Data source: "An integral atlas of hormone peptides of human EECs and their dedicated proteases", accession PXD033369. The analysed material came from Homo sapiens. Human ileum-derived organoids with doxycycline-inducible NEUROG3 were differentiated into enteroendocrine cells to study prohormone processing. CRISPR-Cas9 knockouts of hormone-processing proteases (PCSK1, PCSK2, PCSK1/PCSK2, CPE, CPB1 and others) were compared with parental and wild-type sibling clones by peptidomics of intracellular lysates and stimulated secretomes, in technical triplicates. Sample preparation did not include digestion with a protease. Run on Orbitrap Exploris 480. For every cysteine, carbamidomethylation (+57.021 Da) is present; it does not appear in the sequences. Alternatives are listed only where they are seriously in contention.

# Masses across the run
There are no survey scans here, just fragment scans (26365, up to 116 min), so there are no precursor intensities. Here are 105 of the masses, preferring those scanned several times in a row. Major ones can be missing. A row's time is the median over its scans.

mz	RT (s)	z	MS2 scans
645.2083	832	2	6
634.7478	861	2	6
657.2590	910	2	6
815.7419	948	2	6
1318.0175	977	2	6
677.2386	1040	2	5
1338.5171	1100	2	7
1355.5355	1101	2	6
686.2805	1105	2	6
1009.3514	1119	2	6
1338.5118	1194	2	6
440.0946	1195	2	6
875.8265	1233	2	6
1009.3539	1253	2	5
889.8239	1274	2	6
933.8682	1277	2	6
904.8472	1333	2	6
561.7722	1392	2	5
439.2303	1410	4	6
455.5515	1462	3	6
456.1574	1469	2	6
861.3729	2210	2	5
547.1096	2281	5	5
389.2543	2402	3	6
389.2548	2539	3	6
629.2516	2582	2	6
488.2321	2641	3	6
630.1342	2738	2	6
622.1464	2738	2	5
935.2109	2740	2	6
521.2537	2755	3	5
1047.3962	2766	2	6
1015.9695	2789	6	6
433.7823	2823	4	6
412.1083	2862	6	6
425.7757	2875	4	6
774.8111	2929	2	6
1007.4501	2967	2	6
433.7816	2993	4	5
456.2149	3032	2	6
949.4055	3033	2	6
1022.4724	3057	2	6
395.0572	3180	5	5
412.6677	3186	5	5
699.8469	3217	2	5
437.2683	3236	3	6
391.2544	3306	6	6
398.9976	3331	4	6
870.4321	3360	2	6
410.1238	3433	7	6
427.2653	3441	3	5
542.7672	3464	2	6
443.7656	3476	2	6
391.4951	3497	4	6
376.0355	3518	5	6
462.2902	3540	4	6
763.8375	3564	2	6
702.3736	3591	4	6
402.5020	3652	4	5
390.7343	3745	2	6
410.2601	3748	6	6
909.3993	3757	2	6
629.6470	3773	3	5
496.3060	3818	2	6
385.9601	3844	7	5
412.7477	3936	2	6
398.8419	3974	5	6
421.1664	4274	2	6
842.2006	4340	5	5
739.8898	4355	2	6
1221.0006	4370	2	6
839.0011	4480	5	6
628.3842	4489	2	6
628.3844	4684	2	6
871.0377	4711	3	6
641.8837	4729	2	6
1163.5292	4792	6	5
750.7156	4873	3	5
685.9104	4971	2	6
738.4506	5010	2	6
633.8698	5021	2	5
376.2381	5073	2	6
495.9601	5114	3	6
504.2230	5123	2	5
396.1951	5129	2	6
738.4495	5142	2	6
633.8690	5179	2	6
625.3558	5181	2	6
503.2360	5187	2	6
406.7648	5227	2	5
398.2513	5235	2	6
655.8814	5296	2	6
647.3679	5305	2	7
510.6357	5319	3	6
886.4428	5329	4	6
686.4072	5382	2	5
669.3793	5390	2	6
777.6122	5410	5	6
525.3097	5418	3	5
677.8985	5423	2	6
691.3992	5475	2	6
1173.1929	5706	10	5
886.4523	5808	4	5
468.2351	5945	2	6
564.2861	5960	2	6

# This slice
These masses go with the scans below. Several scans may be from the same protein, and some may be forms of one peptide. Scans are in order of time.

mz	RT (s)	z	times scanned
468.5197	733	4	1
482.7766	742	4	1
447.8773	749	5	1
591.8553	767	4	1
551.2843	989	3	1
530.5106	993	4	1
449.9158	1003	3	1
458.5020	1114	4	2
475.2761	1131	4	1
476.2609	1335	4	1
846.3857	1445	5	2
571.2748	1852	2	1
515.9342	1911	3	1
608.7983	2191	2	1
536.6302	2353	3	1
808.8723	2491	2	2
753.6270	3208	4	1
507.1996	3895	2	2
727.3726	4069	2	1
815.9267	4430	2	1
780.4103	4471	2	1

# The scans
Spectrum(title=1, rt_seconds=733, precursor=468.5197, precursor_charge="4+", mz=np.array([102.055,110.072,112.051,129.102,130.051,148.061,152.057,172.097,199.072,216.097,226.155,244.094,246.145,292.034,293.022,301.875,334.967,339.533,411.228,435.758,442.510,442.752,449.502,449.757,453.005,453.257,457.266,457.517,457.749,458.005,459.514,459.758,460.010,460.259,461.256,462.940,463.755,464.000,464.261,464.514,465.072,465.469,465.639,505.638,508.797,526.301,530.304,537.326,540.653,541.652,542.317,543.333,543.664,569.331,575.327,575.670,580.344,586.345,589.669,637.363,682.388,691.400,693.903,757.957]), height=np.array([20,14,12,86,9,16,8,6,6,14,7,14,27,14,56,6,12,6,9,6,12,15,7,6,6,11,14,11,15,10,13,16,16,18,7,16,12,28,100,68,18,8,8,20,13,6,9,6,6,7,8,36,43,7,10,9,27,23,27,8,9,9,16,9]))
Ion assignments: 148.061 = y1 +E, 246.145 = y4^2 +SKK, 460.259 = y8^2, 508.797 = y9^2 +P, 339.533 = y9^3, 637.363 = y11^2 +EK, 693.903 = y12^2 +L, 462.940 = y12^3, 757.957 = y13^2 +K, 505.638 = y13^3, 543.333 = y14^3 +I, 586.345 = y15^3 +E, 244.094 = b2 +NE, 569.331 = b10^2, 130.051 = y1-18, 580.344 = b5-18, 682.388 = b12-17^2, 216.097 = a2, 464.261 = prec-17^4, 526.301 = int(PKGKD), 102.055 = imm(E), 464.514 = prec-17^4 13C, 543.664 = y14^3 13C
Peptide candidates:
- NEIKLEKPKGKDSKKE	99%
Source protein: Nucleolin (NCL, P19338)

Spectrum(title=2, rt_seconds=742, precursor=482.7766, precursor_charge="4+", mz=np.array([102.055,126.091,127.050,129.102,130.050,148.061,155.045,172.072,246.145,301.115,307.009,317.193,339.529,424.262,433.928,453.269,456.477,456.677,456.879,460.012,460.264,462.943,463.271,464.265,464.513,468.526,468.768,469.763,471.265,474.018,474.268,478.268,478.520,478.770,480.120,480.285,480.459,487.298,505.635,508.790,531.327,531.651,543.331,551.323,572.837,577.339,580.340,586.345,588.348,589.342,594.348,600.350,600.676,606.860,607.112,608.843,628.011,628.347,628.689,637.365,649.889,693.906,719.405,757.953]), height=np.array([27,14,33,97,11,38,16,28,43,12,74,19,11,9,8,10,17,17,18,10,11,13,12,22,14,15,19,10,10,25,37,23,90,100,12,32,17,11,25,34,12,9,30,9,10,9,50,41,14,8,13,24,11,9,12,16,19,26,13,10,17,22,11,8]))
Compared with scan 1, this peptide measures about 57.03 Da heavier. The peaks in common include that scan's y9^3, y11^2, y12^2, y12^3, y13^2, y13^3, y14^3 and y15^3. Shifted by that mass: scan 1's b2 to 301.115 (b3 here).
Ion assignments: 148.061 = y1 +E, 246.145 = y4^2 +SKK, 460.264 = y8^2, 508.790 = y9^2 +P, 339.529 = y9^3, 572.837 = y10^2 +K, 637.365 = y11^2 +E, 693.906 = y12^2 +L, 462.943 = y12^3, 757.953 = y13^2 +K, 505.635 = y13^3, 543.331 = y14^3 +I, 586.345 = y15^3 +E, 172.072 = b2 +GN, 301.115 = b3 +E, 719.405 = b13^2, 594.348 = b16^3 +SKK, 130.050 = y1-18, 628.347 = y11-18^2, 155.045 = b2-17, 478.268 = prec-18^4, 478.520 = prec-17^4, 102.055 = imm(E), 478.770 = prec-17^4 13C
Peptide candidates:
- GNEIKLEKPKGKDSKKE	99%
Source protein: Nucleolin (NCL, P19338)

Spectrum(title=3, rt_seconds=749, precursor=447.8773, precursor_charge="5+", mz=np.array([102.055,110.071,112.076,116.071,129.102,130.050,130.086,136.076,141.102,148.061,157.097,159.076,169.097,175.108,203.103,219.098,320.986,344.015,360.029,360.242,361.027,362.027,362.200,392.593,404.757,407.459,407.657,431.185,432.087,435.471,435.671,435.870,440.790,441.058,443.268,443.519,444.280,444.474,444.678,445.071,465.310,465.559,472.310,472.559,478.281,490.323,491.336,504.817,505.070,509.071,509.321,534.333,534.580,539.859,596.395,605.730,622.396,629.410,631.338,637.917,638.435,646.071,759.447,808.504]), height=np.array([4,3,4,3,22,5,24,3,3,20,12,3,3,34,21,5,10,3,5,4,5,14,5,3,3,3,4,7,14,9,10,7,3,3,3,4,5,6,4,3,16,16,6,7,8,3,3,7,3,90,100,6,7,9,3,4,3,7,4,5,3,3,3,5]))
Ion assignments: 148.061 = y1 +E, 219.098 = y2 +A, 631.338 = y6, 759.447 = y7 +K, 478.281 = y9^2 +PV, 622.396 = y18^3, 646.071 = y19^3 +A, 407.459 = y20^5 +P, 203.103 = b2 +TT, 130.050 = y1-18, 175.108 = a2, 444.280 = prec-18^5, 444.474 = prec-17^5, 102.055 = imm(E), 407.657 = y20^5 13C, 444.678 = prec-17^5 13C
Peptide candidates:
- TTPAKGKKAAKVVPVKAKNVAE	90%
Source protein: Nucleolin (NCL, P19338)

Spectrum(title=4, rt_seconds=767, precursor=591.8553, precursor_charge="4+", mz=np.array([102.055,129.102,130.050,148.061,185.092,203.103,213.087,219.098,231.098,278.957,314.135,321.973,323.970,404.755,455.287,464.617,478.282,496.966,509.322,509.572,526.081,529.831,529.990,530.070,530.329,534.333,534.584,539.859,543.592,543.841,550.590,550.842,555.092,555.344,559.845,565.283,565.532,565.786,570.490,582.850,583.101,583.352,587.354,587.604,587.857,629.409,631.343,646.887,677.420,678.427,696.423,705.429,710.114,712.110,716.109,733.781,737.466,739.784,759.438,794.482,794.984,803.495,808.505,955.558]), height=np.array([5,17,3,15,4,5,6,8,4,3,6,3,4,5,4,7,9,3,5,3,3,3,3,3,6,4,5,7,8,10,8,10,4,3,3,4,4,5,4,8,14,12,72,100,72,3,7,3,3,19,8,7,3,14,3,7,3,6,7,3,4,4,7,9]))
Relative to scan 3, this peptide measures about 129.04 Da heavier. Recurring here: that scan's y1, y2, y6, y7 and y9^2.
Ion assignments: 148.061 = y1 +E, 219.098 = y2 +A, 631.343 = y6, 759.438 = y7 +K, 955.558 = y9 +PV, 478.282 = y9^2, 678.427 = y20^3, 712.110 = y21^3 +T, 534.333 = y21^4, 231.098 = b2 +ET, 705.429 = b14^2, 803.495 = b16^2 +PV, 716.109 = b21^3, 739.784 = b22^3 +A, 130.050 = y1-18, 213.087 = b2-18, 314.135 = b3-18, 646.887 = b13-18^2, 696.423 = b14-18^2, 794.482 = b16-18^2, 102.055 = a1, 203.103 = a2, 587.354 = prec-18^4, 587.604 = prec-17^4, 534.584 = y21^4 13C, 587.857 = prec-17^4 13C, 794.984 = b16-18^2 13C
Peptide candidates:
- ETTPAKGKKAAKVVPVKAKNVAE	90%
Source protein: Nucleolin (NCL, P19338)

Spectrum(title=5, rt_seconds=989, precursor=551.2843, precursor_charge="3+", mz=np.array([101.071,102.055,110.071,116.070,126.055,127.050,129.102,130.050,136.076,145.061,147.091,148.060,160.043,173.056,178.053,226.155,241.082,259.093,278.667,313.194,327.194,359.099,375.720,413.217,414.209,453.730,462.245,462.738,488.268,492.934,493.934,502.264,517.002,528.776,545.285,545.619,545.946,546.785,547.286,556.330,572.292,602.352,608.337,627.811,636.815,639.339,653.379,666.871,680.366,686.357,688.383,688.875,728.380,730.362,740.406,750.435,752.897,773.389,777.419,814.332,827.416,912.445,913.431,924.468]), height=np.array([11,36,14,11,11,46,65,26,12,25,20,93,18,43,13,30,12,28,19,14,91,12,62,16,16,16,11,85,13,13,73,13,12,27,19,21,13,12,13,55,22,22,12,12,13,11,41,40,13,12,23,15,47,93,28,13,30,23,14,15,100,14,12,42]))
Ion assignments: 148.060 = y1 +E, 730.362 = y6, 827.416 = y7 +P, 414.209 = y7^2, 924.468 = y8 +P, 462.738 = y8^2, 740.406 = y13^2, 493.934 = y13^3, 173.056 = b2 +GD, 728.380 = b7, 413.217 = b8^2 +P, 752.897 = b14^2, 130.050 = y1-18, 259.093 = y2-18, 453.730 = y8-18^2, 145.061 = a2, 545.285 = prec-18^3, 226.155 = int(PK), 556.330 = int(PKKMA), 653.379 = int(PKKMAP), 680.366 = int(PPKEVE), 102.055 = imm(E), 545.619 = prec-18^3 13C
Peptide candidates:
- GDPKKMAPPPKEVEE	99%
Source protein: Nucleolin (NCL, P19338)

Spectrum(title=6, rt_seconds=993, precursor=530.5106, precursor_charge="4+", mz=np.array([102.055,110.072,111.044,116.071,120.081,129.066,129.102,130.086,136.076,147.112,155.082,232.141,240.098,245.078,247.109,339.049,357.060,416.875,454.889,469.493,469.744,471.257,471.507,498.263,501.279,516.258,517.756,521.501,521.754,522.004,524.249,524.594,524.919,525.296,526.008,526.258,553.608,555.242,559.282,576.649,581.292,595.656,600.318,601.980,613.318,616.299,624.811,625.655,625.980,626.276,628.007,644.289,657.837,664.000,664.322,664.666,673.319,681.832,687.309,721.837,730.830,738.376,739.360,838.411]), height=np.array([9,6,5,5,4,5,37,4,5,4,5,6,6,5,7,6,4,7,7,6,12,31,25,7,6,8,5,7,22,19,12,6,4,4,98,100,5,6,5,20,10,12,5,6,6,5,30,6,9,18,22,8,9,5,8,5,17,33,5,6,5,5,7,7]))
Ion assignments: 232.141 = y2 +GR, 501.279 = y8^2, 581.292 = y9^2 +C, 624.811 = y10^2 +S, 416.875 = y10^3, 681.832 = y11^2 +N, 454.889 = y11^3, 738.376 = y12^2 +L, 516.258 = y13^3 +A, 838.411 = y14^2 +E, 559.282 = y14^3, 601.980 = y15^3 +K, 625.655 = y16^3 +A, 469.493 = y16^4, 664.000 = y17^3 +D, 245.078 = b2 +ED, 644.289 = b6, 616.299 = y10-17^2, 673.319 = y11-17^2, 555.242 = b5-18, 626.276 = b6-18, 739.360 = b7-18, 102.055 = a1, 526.008 = prec-18^4, 526.258 = prec-17^4, 469.744 = y16^4 13C
Peptide candidates:
- EDAKEALNSCNKREIEGR	99%
Source protein: Nucleolin (NCL, P19338)

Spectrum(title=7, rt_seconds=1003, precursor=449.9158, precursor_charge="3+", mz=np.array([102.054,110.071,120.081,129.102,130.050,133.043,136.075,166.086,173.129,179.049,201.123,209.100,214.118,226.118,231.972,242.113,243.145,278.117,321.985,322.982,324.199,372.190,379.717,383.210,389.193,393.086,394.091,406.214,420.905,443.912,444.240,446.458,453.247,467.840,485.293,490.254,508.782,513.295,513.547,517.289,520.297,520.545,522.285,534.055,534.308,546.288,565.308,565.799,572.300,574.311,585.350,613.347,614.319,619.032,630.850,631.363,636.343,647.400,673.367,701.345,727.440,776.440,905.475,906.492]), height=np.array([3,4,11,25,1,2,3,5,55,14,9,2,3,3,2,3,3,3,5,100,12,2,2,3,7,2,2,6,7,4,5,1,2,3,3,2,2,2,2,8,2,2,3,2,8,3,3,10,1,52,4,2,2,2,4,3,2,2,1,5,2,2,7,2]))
Ion assignments: 179.049 = y1 +C, 278.117 = y2 +V, 406.214 = y3 +K, 534.308 = y4 +K, 647.400 = y5 +L, 324.199 = y5^2, 776.440 = y6 +E, 905.475 = y7 +E, 453.247 = y7^2, 517.289 = y8^2 +K, 574.311 = y9^2 +N, 383.210 = y9^3, 630.850 = y10^2 +L, 420.905 = y10^3, 201.123 = b2 +SL, 572.300 = b5 +NKE, 701.345 = b6 +E, 585.350 = b10^2, 389.193 = y3-17, 379.717 = y6-18^2, 508.782 = y8-17^2, 565.308 = y9-18^2, 565.799 = y9-17^2, 173.129 = a2, 443.912 = prec-18^3, 444.240 = prec-17^3, 243.145 = int(NK), 372.190 = int(NKE), 102.054 = imm(E), 133.043 = imm(C(cam))
Peptide candidates:
- SLNKEELKKVC	99%
Source protein: Epidermal growth factor receptor kinase substrate 8-like protein 2 (EPS8L2, Q9H6S3)

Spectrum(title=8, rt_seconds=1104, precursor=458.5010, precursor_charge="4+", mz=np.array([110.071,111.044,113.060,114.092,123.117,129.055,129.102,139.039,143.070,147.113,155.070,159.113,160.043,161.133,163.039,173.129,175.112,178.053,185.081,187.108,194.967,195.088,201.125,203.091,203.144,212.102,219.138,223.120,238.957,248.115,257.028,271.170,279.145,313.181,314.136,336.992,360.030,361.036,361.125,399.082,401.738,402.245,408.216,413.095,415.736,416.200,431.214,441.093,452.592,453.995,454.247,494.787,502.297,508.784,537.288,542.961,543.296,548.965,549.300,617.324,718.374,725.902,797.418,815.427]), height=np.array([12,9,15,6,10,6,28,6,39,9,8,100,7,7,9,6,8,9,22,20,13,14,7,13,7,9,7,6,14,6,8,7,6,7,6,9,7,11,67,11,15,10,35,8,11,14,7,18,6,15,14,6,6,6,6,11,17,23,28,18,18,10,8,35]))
Ion assignments: 147.113 = y1 +K, 502.297 = y4 +NQI, 617.324 = y5 +D, 718.374 = y6 +T, 815.427 = y7 +P, 408.216 = y7^2, 725.902 = y13^2, 548.965 = y15^3 +GH, 187.108 = b2 +SV, 508.784 = b10^2, 129.102 = y1-18, 797.418 = y7-18, 159.113 = a2, 453.995 = prec-18^4, 454.247 = prec-17^4, 314.136 = int(PTD), 431.214 = int(VGHH), 110.071 = imm(H), 549.300 = y15^3 13C
Peptide candidates:
- SVGHHLGKSIPTDNQIK	90%
Source protein: NAD(P)H dehydrogenase [quinone] 1 (NQO1, P15559)

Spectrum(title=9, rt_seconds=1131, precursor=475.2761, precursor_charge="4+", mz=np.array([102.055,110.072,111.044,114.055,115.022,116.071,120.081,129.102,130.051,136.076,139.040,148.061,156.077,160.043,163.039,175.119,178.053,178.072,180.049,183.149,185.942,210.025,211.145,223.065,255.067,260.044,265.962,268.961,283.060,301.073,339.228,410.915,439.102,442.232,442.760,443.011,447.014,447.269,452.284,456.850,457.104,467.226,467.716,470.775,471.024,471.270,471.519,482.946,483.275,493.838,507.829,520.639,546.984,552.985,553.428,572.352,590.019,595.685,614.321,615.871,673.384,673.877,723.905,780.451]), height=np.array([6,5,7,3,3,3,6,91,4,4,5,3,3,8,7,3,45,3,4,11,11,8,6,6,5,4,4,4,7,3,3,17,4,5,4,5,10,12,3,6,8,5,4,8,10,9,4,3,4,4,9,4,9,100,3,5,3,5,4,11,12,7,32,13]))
Ion assignments: 175.119 = y1 +R, 507.829 = y8^2, 572.352 = y9^2 +E, 615.871 = y10^2 +S, 410.915 = y10^3, 673.384 = y11^2 +D, 723.905 = y12^2 +T, 482.946 = y12^3, 780.451 = y13^2 +L, 520.639 = y13^3, 552.985 = y14^3 +P, 595.685 = y15^3 +K, 447.014 = y15^4, 114.055 = b1 +[+42.0106]-A, 452.284 = b4 +KPL, 470.775 = prec-18^4, 471.024 = prec-17^4, 102.055 = imm(E), 471.270 = prec-17^4 13C, 471.519 = prec-17^4 13C2
Peptide candidates:
- [+42.0106]-AKPLTDSEKRKQISVR	98%
Source protein: Glycogen phosphorylase, brain form (PYGB, P11216)

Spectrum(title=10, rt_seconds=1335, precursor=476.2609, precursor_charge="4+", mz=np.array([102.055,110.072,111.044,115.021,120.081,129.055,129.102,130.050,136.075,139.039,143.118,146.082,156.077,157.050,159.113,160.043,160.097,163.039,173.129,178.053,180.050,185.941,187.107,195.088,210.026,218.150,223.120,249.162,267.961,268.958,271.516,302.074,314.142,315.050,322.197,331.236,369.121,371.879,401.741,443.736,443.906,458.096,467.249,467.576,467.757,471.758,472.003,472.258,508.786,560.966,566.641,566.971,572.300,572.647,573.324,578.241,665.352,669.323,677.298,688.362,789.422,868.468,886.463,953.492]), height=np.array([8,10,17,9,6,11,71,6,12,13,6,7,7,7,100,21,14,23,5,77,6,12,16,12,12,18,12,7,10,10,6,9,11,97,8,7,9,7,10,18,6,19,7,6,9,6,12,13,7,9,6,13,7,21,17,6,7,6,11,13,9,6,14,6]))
Compared with scan 8, the neutral mass is about 71.04 Da heavier. Recurring here: scan 8's b2 and b10^2. Shifted by that mass, divided by the ion's charge: scan 8's y1 to 218.150 (y2 here), y6 to 789.422 (y7 here), y7 to 886.463 (y8 here), y7^2 to 443.736 (y8^2 here), y15^3 to 572.647 (y16^3 here).
Ion assignments: 218.150 = y2 +KA, 331.236 = y3 +I, 789.422 = y7, 886.463 = y8 +P, 443.736 = y8^2, 572.647 = y16^3, 187.107 = b2 +SV, 688.362 = b7, 508.786 = b10^2 +KSI, 371.879 = b11^3 +P, 665.352 = b13^2 +TD, 443.906 = b13^3, 868.468 = y8-18, 159.113 = a2, 471.758 = prec-18^4, 472.003 = prec-17^4, 669.323 = int(PTDNQI), 110.072 = imm(H), 472.258 = prec-17^4 13C
Peptide candidates:
- SVGHHLGKSIPTDNQIKA	90%
Source protein: NAD(P)H dehydrogenase [quinone] 1 (NQO1, P15559)

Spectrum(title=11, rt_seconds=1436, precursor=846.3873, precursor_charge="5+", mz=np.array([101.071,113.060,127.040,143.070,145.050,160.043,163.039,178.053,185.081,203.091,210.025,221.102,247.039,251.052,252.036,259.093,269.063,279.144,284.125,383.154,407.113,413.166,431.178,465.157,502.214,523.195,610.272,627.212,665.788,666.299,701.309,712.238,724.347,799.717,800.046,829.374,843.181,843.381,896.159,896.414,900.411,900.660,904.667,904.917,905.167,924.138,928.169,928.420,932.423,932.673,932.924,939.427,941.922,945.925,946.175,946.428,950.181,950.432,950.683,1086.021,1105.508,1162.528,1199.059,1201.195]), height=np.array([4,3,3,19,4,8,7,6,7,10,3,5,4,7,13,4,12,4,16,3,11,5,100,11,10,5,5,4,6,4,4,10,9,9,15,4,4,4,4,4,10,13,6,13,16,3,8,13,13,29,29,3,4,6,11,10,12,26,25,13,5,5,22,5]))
Ion assignments: none
Peptide candidates: unassigned

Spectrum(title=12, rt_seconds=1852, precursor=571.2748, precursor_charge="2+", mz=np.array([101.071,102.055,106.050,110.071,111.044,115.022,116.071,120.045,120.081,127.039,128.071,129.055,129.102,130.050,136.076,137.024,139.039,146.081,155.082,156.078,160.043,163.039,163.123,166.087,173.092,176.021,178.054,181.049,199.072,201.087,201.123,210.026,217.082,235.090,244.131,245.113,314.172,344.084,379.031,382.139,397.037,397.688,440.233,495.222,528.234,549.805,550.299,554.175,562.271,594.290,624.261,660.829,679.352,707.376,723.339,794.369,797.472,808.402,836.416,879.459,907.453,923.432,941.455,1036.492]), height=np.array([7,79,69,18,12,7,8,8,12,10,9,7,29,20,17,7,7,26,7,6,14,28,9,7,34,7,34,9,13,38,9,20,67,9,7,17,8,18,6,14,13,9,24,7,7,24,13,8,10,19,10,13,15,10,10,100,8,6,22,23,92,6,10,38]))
Ion assignments: 106.050 = y1 +S, 235.090 = y2 +E, 941.455 = y8, 201.087 = b2 +AE, 314.172 = b3 +L, 550.299 = b5 +VH, 794.369 = b7 +ED, 397.688 = b7^2, 907.453 = b8 +I, 1036.492 = b9 +E, 217.082 = y2-18, 173.092 = a2, 879.459 = a8, 562.271 = prec-18^2, 382.139 = int(HED), 495.222 = int(HEDI), 102.055 = imm(E), 110.071 = imm(H)
Peptide candidates:
- AELVHEDIES	99%
Source protein: Epidermal growth factor receptor kinase substrate 8-like protein 2 (EPS8L2, Q9H6S3)

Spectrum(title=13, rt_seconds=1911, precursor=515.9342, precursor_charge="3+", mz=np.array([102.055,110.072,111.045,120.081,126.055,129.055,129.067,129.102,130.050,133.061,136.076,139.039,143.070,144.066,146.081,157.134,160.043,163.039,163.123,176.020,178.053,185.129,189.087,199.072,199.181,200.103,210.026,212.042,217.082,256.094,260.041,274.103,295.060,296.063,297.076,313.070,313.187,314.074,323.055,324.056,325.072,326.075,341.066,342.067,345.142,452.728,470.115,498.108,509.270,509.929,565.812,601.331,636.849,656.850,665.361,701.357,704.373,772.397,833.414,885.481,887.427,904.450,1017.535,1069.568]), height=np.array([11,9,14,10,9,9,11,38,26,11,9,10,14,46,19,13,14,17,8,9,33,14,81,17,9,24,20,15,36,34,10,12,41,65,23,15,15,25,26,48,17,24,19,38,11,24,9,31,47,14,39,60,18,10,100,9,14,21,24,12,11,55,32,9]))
Ion assignments: 133.061 = y1 +N, 704.373 = y6, 833.414 = y7 +E, 904.450 = y8 +A, 452.728 = y8^2, 1017.535 = y9 +L, 509.270 = y9^2, 565.812 = y10^2 +L, 601.331 = y11^2 +A, 636.849 = y12^2 +A, 665.361 = y13^2 +G, 217.082 = b2 +DT, 274.103 = b3 +G, 345.142 = b4 +A, 887.427 = y8-17, 656.850 = y13-17^2, 199.072 = b2-18, 256.094 = b3-18, 189.087 = a2, 509.929 = prec-18^3, 129.067 = int(GA), 157.134 = int(AL-28), 185.129 = int(AL), 200.103 = int(GAA), 313.187 = int(GAAL), 102.055 = imm(E)
Peptide candidates:
- DTGAALLAESRAEKN	99%
Source protein: Sulfhydryl oxidase 1 (QSOX1, O00391)

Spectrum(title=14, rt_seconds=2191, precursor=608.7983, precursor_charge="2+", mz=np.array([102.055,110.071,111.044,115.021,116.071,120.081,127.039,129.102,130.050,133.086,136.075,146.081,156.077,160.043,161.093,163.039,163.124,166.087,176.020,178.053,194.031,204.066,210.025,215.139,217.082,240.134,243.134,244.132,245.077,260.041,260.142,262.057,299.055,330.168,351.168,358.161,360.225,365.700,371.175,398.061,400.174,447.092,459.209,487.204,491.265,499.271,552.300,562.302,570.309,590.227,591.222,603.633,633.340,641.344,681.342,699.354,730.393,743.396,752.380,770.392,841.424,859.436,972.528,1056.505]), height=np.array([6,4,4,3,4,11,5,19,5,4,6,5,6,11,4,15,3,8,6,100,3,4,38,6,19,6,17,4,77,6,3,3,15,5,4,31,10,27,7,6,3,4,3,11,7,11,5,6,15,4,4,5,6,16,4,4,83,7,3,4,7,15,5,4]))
Ion assignments: 161.093 = y2 +AA, 360.225 = y4 +KA, 491.265 = y5 +M, 562.302 = y6 +A, 633.340 = y7 +A, 730.393 = y8 +P, 365.700 = y8^2, 859.436 = y9 +E, 972.528 = y10 +I, 245.077 = b2 +DE, 358.161 = b3 +I, 487.204 = b4 +E, 1056.505 = b10, 841.424 = y9-18, 217.082 = a2, 330.168 = a3, 459.209 = a4, 215.139 = int(EI-28), 240.134 = int(PAA), 243.134 = int(EI), 260.142 = int(MK), 371.175 = int(PAAM), 499.271 = int(PAAMK), 570.309 = int(PAAMKA), 102.055 = imm(E)
Peptide candidates:
- DEIEPAAMKAAA	99%
Source protein: Nucleolin (NCL, P19338)

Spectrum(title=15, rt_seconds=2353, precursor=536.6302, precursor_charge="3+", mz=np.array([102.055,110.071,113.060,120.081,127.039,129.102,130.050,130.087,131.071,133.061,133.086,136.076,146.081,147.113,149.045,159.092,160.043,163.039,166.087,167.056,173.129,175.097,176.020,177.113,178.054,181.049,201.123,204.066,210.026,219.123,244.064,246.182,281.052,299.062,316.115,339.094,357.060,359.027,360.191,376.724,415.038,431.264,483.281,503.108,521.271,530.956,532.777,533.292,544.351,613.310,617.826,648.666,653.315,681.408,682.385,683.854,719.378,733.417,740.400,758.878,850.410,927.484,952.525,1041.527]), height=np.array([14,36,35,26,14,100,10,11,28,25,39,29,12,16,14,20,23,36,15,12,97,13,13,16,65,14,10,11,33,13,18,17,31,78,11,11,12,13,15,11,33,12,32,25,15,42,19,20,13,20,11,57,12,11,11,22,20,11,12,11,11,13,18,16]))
Ion assignments: 133.061 = y1 +N, 431.264 = y4 +GKL, 544.351 = y5 +L, 681.408 = y6 +H, 376.724 = y7^2 +A, 952.525 = y9 +AE, 683.854 = y13^2, 740.400 = y14^2 +L, 927.484 = b9, 532.777 = b10^2 +H, 617.826 = b12^2 +LG, 530.956 = prec-17^3, 102.055 = imm(E), 110.071 = imm(H)
Peptide candidates:
- KLDEAVAEAHLGKLN	99%
Source protein: Adenosylhomocysteinase (AHCY, P23526)

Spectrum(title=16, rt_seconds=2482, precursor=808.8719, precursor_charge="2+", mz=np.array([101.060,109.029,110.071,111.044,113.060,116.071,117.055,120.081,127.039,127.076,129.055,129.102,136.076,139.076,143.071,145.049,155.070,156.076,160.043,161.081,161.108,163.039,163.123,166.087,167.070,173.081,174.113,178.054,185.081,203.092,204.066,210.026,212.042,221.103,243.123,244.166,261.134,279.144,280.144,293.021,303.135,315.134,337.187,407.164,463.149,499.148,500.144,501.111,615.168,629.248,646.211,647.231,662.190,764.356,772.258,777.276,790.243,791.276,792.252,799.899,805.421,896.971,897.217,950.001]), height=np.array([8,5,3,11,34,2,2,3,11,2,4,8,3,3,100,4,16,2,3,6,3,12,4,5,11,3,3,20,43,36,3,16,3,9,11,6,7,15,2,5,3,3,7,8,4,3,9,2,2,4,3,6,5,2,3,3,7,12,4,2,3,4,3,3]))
Ion assignments: none
Peptide candidates: no reliable match

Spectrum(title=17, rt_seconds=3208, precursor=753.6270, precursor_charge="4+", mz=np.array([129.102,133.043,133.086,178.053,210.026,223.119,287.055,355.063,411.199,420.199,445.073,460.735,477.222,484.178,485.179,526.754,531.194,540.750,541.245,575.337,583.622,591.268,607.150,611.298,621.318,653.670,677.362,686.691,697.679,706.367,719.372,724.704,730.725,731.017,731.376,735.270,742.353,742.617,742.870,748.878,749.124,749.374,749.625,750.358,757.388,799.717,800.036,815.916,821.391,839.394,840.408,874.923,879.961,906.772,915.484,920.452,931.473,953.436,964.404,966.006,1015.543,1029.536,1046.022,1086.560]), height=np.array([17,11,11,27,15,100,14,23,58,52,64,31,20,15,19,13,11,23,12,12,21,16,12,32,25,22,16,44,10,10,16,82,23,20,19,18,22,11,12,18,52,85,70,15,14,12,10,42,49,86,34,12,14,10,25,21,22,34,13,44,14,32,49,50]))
Ion assignments: none
Peptide candidates: no peptide assigned

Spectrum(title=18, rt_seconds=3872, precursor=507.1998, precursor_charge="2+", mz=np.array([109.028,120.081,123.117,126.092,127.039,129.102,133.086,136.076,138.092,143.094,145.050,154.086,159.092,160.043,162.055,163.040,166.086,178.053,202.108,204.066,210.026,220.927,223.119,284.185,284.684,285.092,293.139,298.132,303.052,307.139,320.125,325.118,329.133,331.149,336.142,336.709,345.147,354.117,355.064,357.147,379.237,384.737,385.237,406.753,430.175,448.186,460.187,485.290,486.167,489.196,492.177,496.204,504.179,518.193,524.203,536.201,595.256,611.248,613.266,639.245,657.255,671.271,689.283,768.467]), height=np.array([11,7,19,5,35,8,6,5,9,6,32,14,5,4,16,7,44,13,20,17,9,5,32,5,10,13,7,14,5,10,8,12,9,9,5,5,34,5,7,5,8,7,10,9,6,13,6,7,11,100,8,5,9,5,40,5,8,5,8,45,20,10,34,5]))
Ion assignments: none
Peptide candidates: unknown

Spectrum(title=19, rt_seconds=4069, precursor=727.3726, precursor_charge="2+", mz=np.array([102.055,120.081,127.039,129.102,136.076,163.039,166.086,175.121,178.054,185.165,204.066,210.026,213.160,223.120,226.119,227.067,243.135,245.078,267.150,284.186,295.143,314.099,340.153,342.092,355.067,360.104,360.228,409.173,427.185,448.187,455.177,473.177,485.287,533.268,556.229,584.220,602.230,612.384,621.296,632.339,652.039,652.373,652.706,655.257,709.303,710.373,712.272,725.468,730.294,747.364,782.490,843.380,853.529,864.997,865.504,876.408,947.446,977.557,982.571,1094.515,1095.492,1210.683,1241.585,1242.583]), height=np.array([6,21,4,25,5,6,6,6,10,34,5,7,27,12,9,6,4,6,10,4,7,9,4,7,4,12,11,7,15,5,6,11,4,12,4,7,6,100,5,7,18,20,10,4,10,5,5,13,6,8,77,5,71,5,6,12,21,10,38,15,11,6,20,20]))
Ion assignments: 533.268 = y6, 632.339 = y7 +V, 747.364 = y8 +D, 876.408 = y9 +E, 947.446 = y10 +A, 1094.515 = y11 +F, 1241.585 = y12 +F, 621.296 = y12^2, 213.160 = b2 +LV, 360.228 = b3 +F, 185.165 = a2, 102.055 = imm(E), 120.081 = imm(F), 1242.583 = y12 13C
Peptide candidates:
- LVFFAEDVGSNKGA	99%
Source protein: Amyloid-beta precursor protein (APP, P05067)

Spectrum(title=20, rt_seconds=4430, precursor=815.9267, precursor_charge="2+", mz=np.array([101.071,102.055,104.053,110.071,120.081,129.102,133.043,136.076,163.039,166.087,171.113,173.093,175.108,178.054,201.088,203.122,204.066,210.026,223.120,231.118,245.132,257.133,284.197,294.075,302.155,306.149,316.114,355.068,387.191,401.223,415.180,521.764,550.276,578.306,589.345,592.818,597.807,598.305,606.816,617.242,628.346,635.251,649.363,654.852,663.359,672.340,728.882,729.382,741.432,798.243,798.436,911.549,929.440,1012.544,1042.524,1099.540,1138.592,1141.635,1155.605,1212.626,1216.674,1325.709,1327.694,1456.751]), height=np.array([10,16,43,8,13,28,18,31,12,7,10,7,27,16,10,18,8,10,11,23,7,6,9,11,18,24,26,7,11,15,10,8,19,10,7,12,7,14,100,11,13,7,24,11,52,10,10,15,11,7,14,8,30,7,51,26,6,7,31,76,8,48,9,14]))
Ion assignments: 175.108 = y2 +VG, 306.149 = y3 +M, 589.345 = y6 +IGL, 1216.674 = y13, 201.088 = b2 +AE, 316.114 = b3 +D, 415.180 = b4 +V, 929.440 = b10, 1042.524 = b11 +I, 521.764 = b11^2, 1155.605 = b12 +I, 578.306 = b12^2, 1212.626 = b13 +G, 606.816 = b13^2, 1325.709 = b14 +L, 663.359 = b14^2, 1456.751 = b15 +M, 728.882 = b15^2, 401.223 = y4-18, 1141.635 = y12-18, 597.807 = b13-18^2, 598.305 = b13-17^2, 654.852 = b14-17^2, 173.093 = a2, 387.191 = a4, 171.113 = int(IG), 203.122 = int(MV-28), 231.118 = int(MV), 245.132 = int(LM), 284.197 = int(IIG), 302.155 = int(GLM), 102.055 = imm(E), 104.053 = imm(M), 729.382 = b15^2 13C
Peptide candidates:
- AEDVGSNKGAIIGLMVG	99%
Source protein: Amyloid-beta precursor protein (APP, P05067)

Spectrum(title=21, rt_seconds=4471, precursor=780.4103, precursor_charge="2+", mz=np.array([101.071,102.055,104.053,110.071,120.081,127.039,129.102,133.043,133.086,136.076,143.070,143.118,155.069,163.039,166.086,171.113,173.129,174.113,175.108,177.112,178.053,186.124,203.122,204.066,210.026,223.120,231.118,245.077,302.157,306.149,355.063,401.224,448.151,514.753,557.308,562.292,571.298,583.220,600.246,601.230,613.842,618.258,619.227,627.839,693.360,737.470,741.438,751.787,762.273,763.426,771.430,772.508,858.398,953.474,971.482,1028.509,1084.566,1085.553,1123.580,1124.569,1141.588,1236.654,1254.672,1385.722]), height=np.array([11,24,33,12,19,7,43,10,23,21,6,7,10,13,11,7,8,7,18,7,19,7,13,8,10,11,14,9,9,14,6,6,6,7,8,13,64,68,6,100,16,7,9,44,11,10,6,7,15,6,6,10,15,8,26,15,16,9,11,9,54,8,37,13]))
Against scan 20, this peptide measures about 71.03 Da lighter. Recurring here: that scan's y2 and y3. Shifted by that mass: that scan's b3 to 245.077 (b2 here), b10 to 858.398 (b9 here), b11 to 971.482 (b10 here), b12 to 1084.566 (b11 here), b13 to 1141.588 (b12 here).
Ion assignments: 175.108 = y2 +VG, 306.149 = y3 +M, 245.077 = b2 +ED, 858.398 = b9, 971.482 = b10 +I, 1084.566 = b11 +I, 1141.588 = b12 +G, 571.298 = b12^2, 1254.672 = b13 +L, 627.839 = b13^2, 1385.722 = b14 +M, 693.360 = b14^2, 401.224 = y4-18, 953.474 = b10-18, 1123.580 = b12-18, 1124.569 = b12-17, 562.292 = b12-18^2, 1236.654 = b13-18, 102.055 = a1, 143.118 = int(IG-28), 171.113 = int(IG), 186.124 = int(KG), 203.122 = int(MV-28), 231.118 = int(MV), 104.053 = imm(M)
Peptide candidates:
- EDVGSNKGAIIGLMVG	90%
Source protein: Amyloid-beta precursor protein (APP, P05067)

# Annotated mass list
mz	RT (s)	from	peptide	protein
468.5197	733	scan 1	NEIKLEKPKGKDSKKE	NCL
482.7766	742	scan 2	GNEIKLEKPKGKDSKKE	NCL
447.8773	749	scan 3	TTPAKGKKAAKVVPVKAKNVAE	NCL
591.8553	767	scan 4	ETTPAKGKKAAKVVPVKAKNVAE	NCL
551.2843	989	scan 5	GDPKKMAPPPKEVEE	NCL
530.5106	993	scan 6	EDAKEALNSCNKREIEGR	NCL
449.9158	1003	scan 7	SLNKEELKKVC	EPS8L2
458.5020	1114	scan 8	SVGHHLGKSIPTDNQIK	NQO1
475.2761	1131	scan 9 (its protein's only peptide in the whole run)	[+42.0106]-AKPLTDSEKRKQISVR	PYGB (rests on one peptide)
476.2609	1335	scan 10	SVGHHLGKSIPTDNQIKA	NQO1
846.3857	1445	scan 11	unassigned	-
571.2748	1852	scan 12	AELVHEDIES	EPS8L2
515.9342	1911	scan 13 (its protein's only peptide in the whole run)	DTGAALLAESRAEKN	QSOX1 (rests on one peptide)
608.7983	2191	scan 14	DEIEPAAMKAAA	NCL
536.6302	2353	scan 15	KLDEAVAEAHLGKLN	AHCY
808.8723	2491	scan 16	unassigned	-
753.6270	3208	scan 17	unassigned	-
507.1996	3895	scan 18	unassigned	-
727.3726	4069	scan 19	LVFFAEDVGSNKGA	APP
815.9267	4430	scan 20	AEDVGSNKGAIIGLMVG	APP
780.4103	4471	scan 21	EDVGSNKGAIIGLMVG	APP

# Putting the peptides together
- Scans 1, 2, 3, 4, 5, 6 and 14: 7 peptides of Nucleolin (NCL, P19338). These scans cover residues 12-26, 168-179, 212-234, 373-389 and 534-551 of its 710 residues.
- Scans 7 and 12: 2 peptides of Epidermal growth factor receptor kinase substrate 8-like protein 2 (EPS8L2, Q9H6S3). These scans cover residues 160-169 and 660-670 of its 715 residues.
- Scans 8 and 10: 2 peptides of NAD(P)H dehydrogenase [quinone] 1 (NQO1, P15559). These scans cover residues 255-272 of its 274 residues.
- Scans 19, 20 and 21: 3 peptides of Amyloid-beta precursor protein (APP, P05067). These scans cover residues 688-708 of its 770 residues.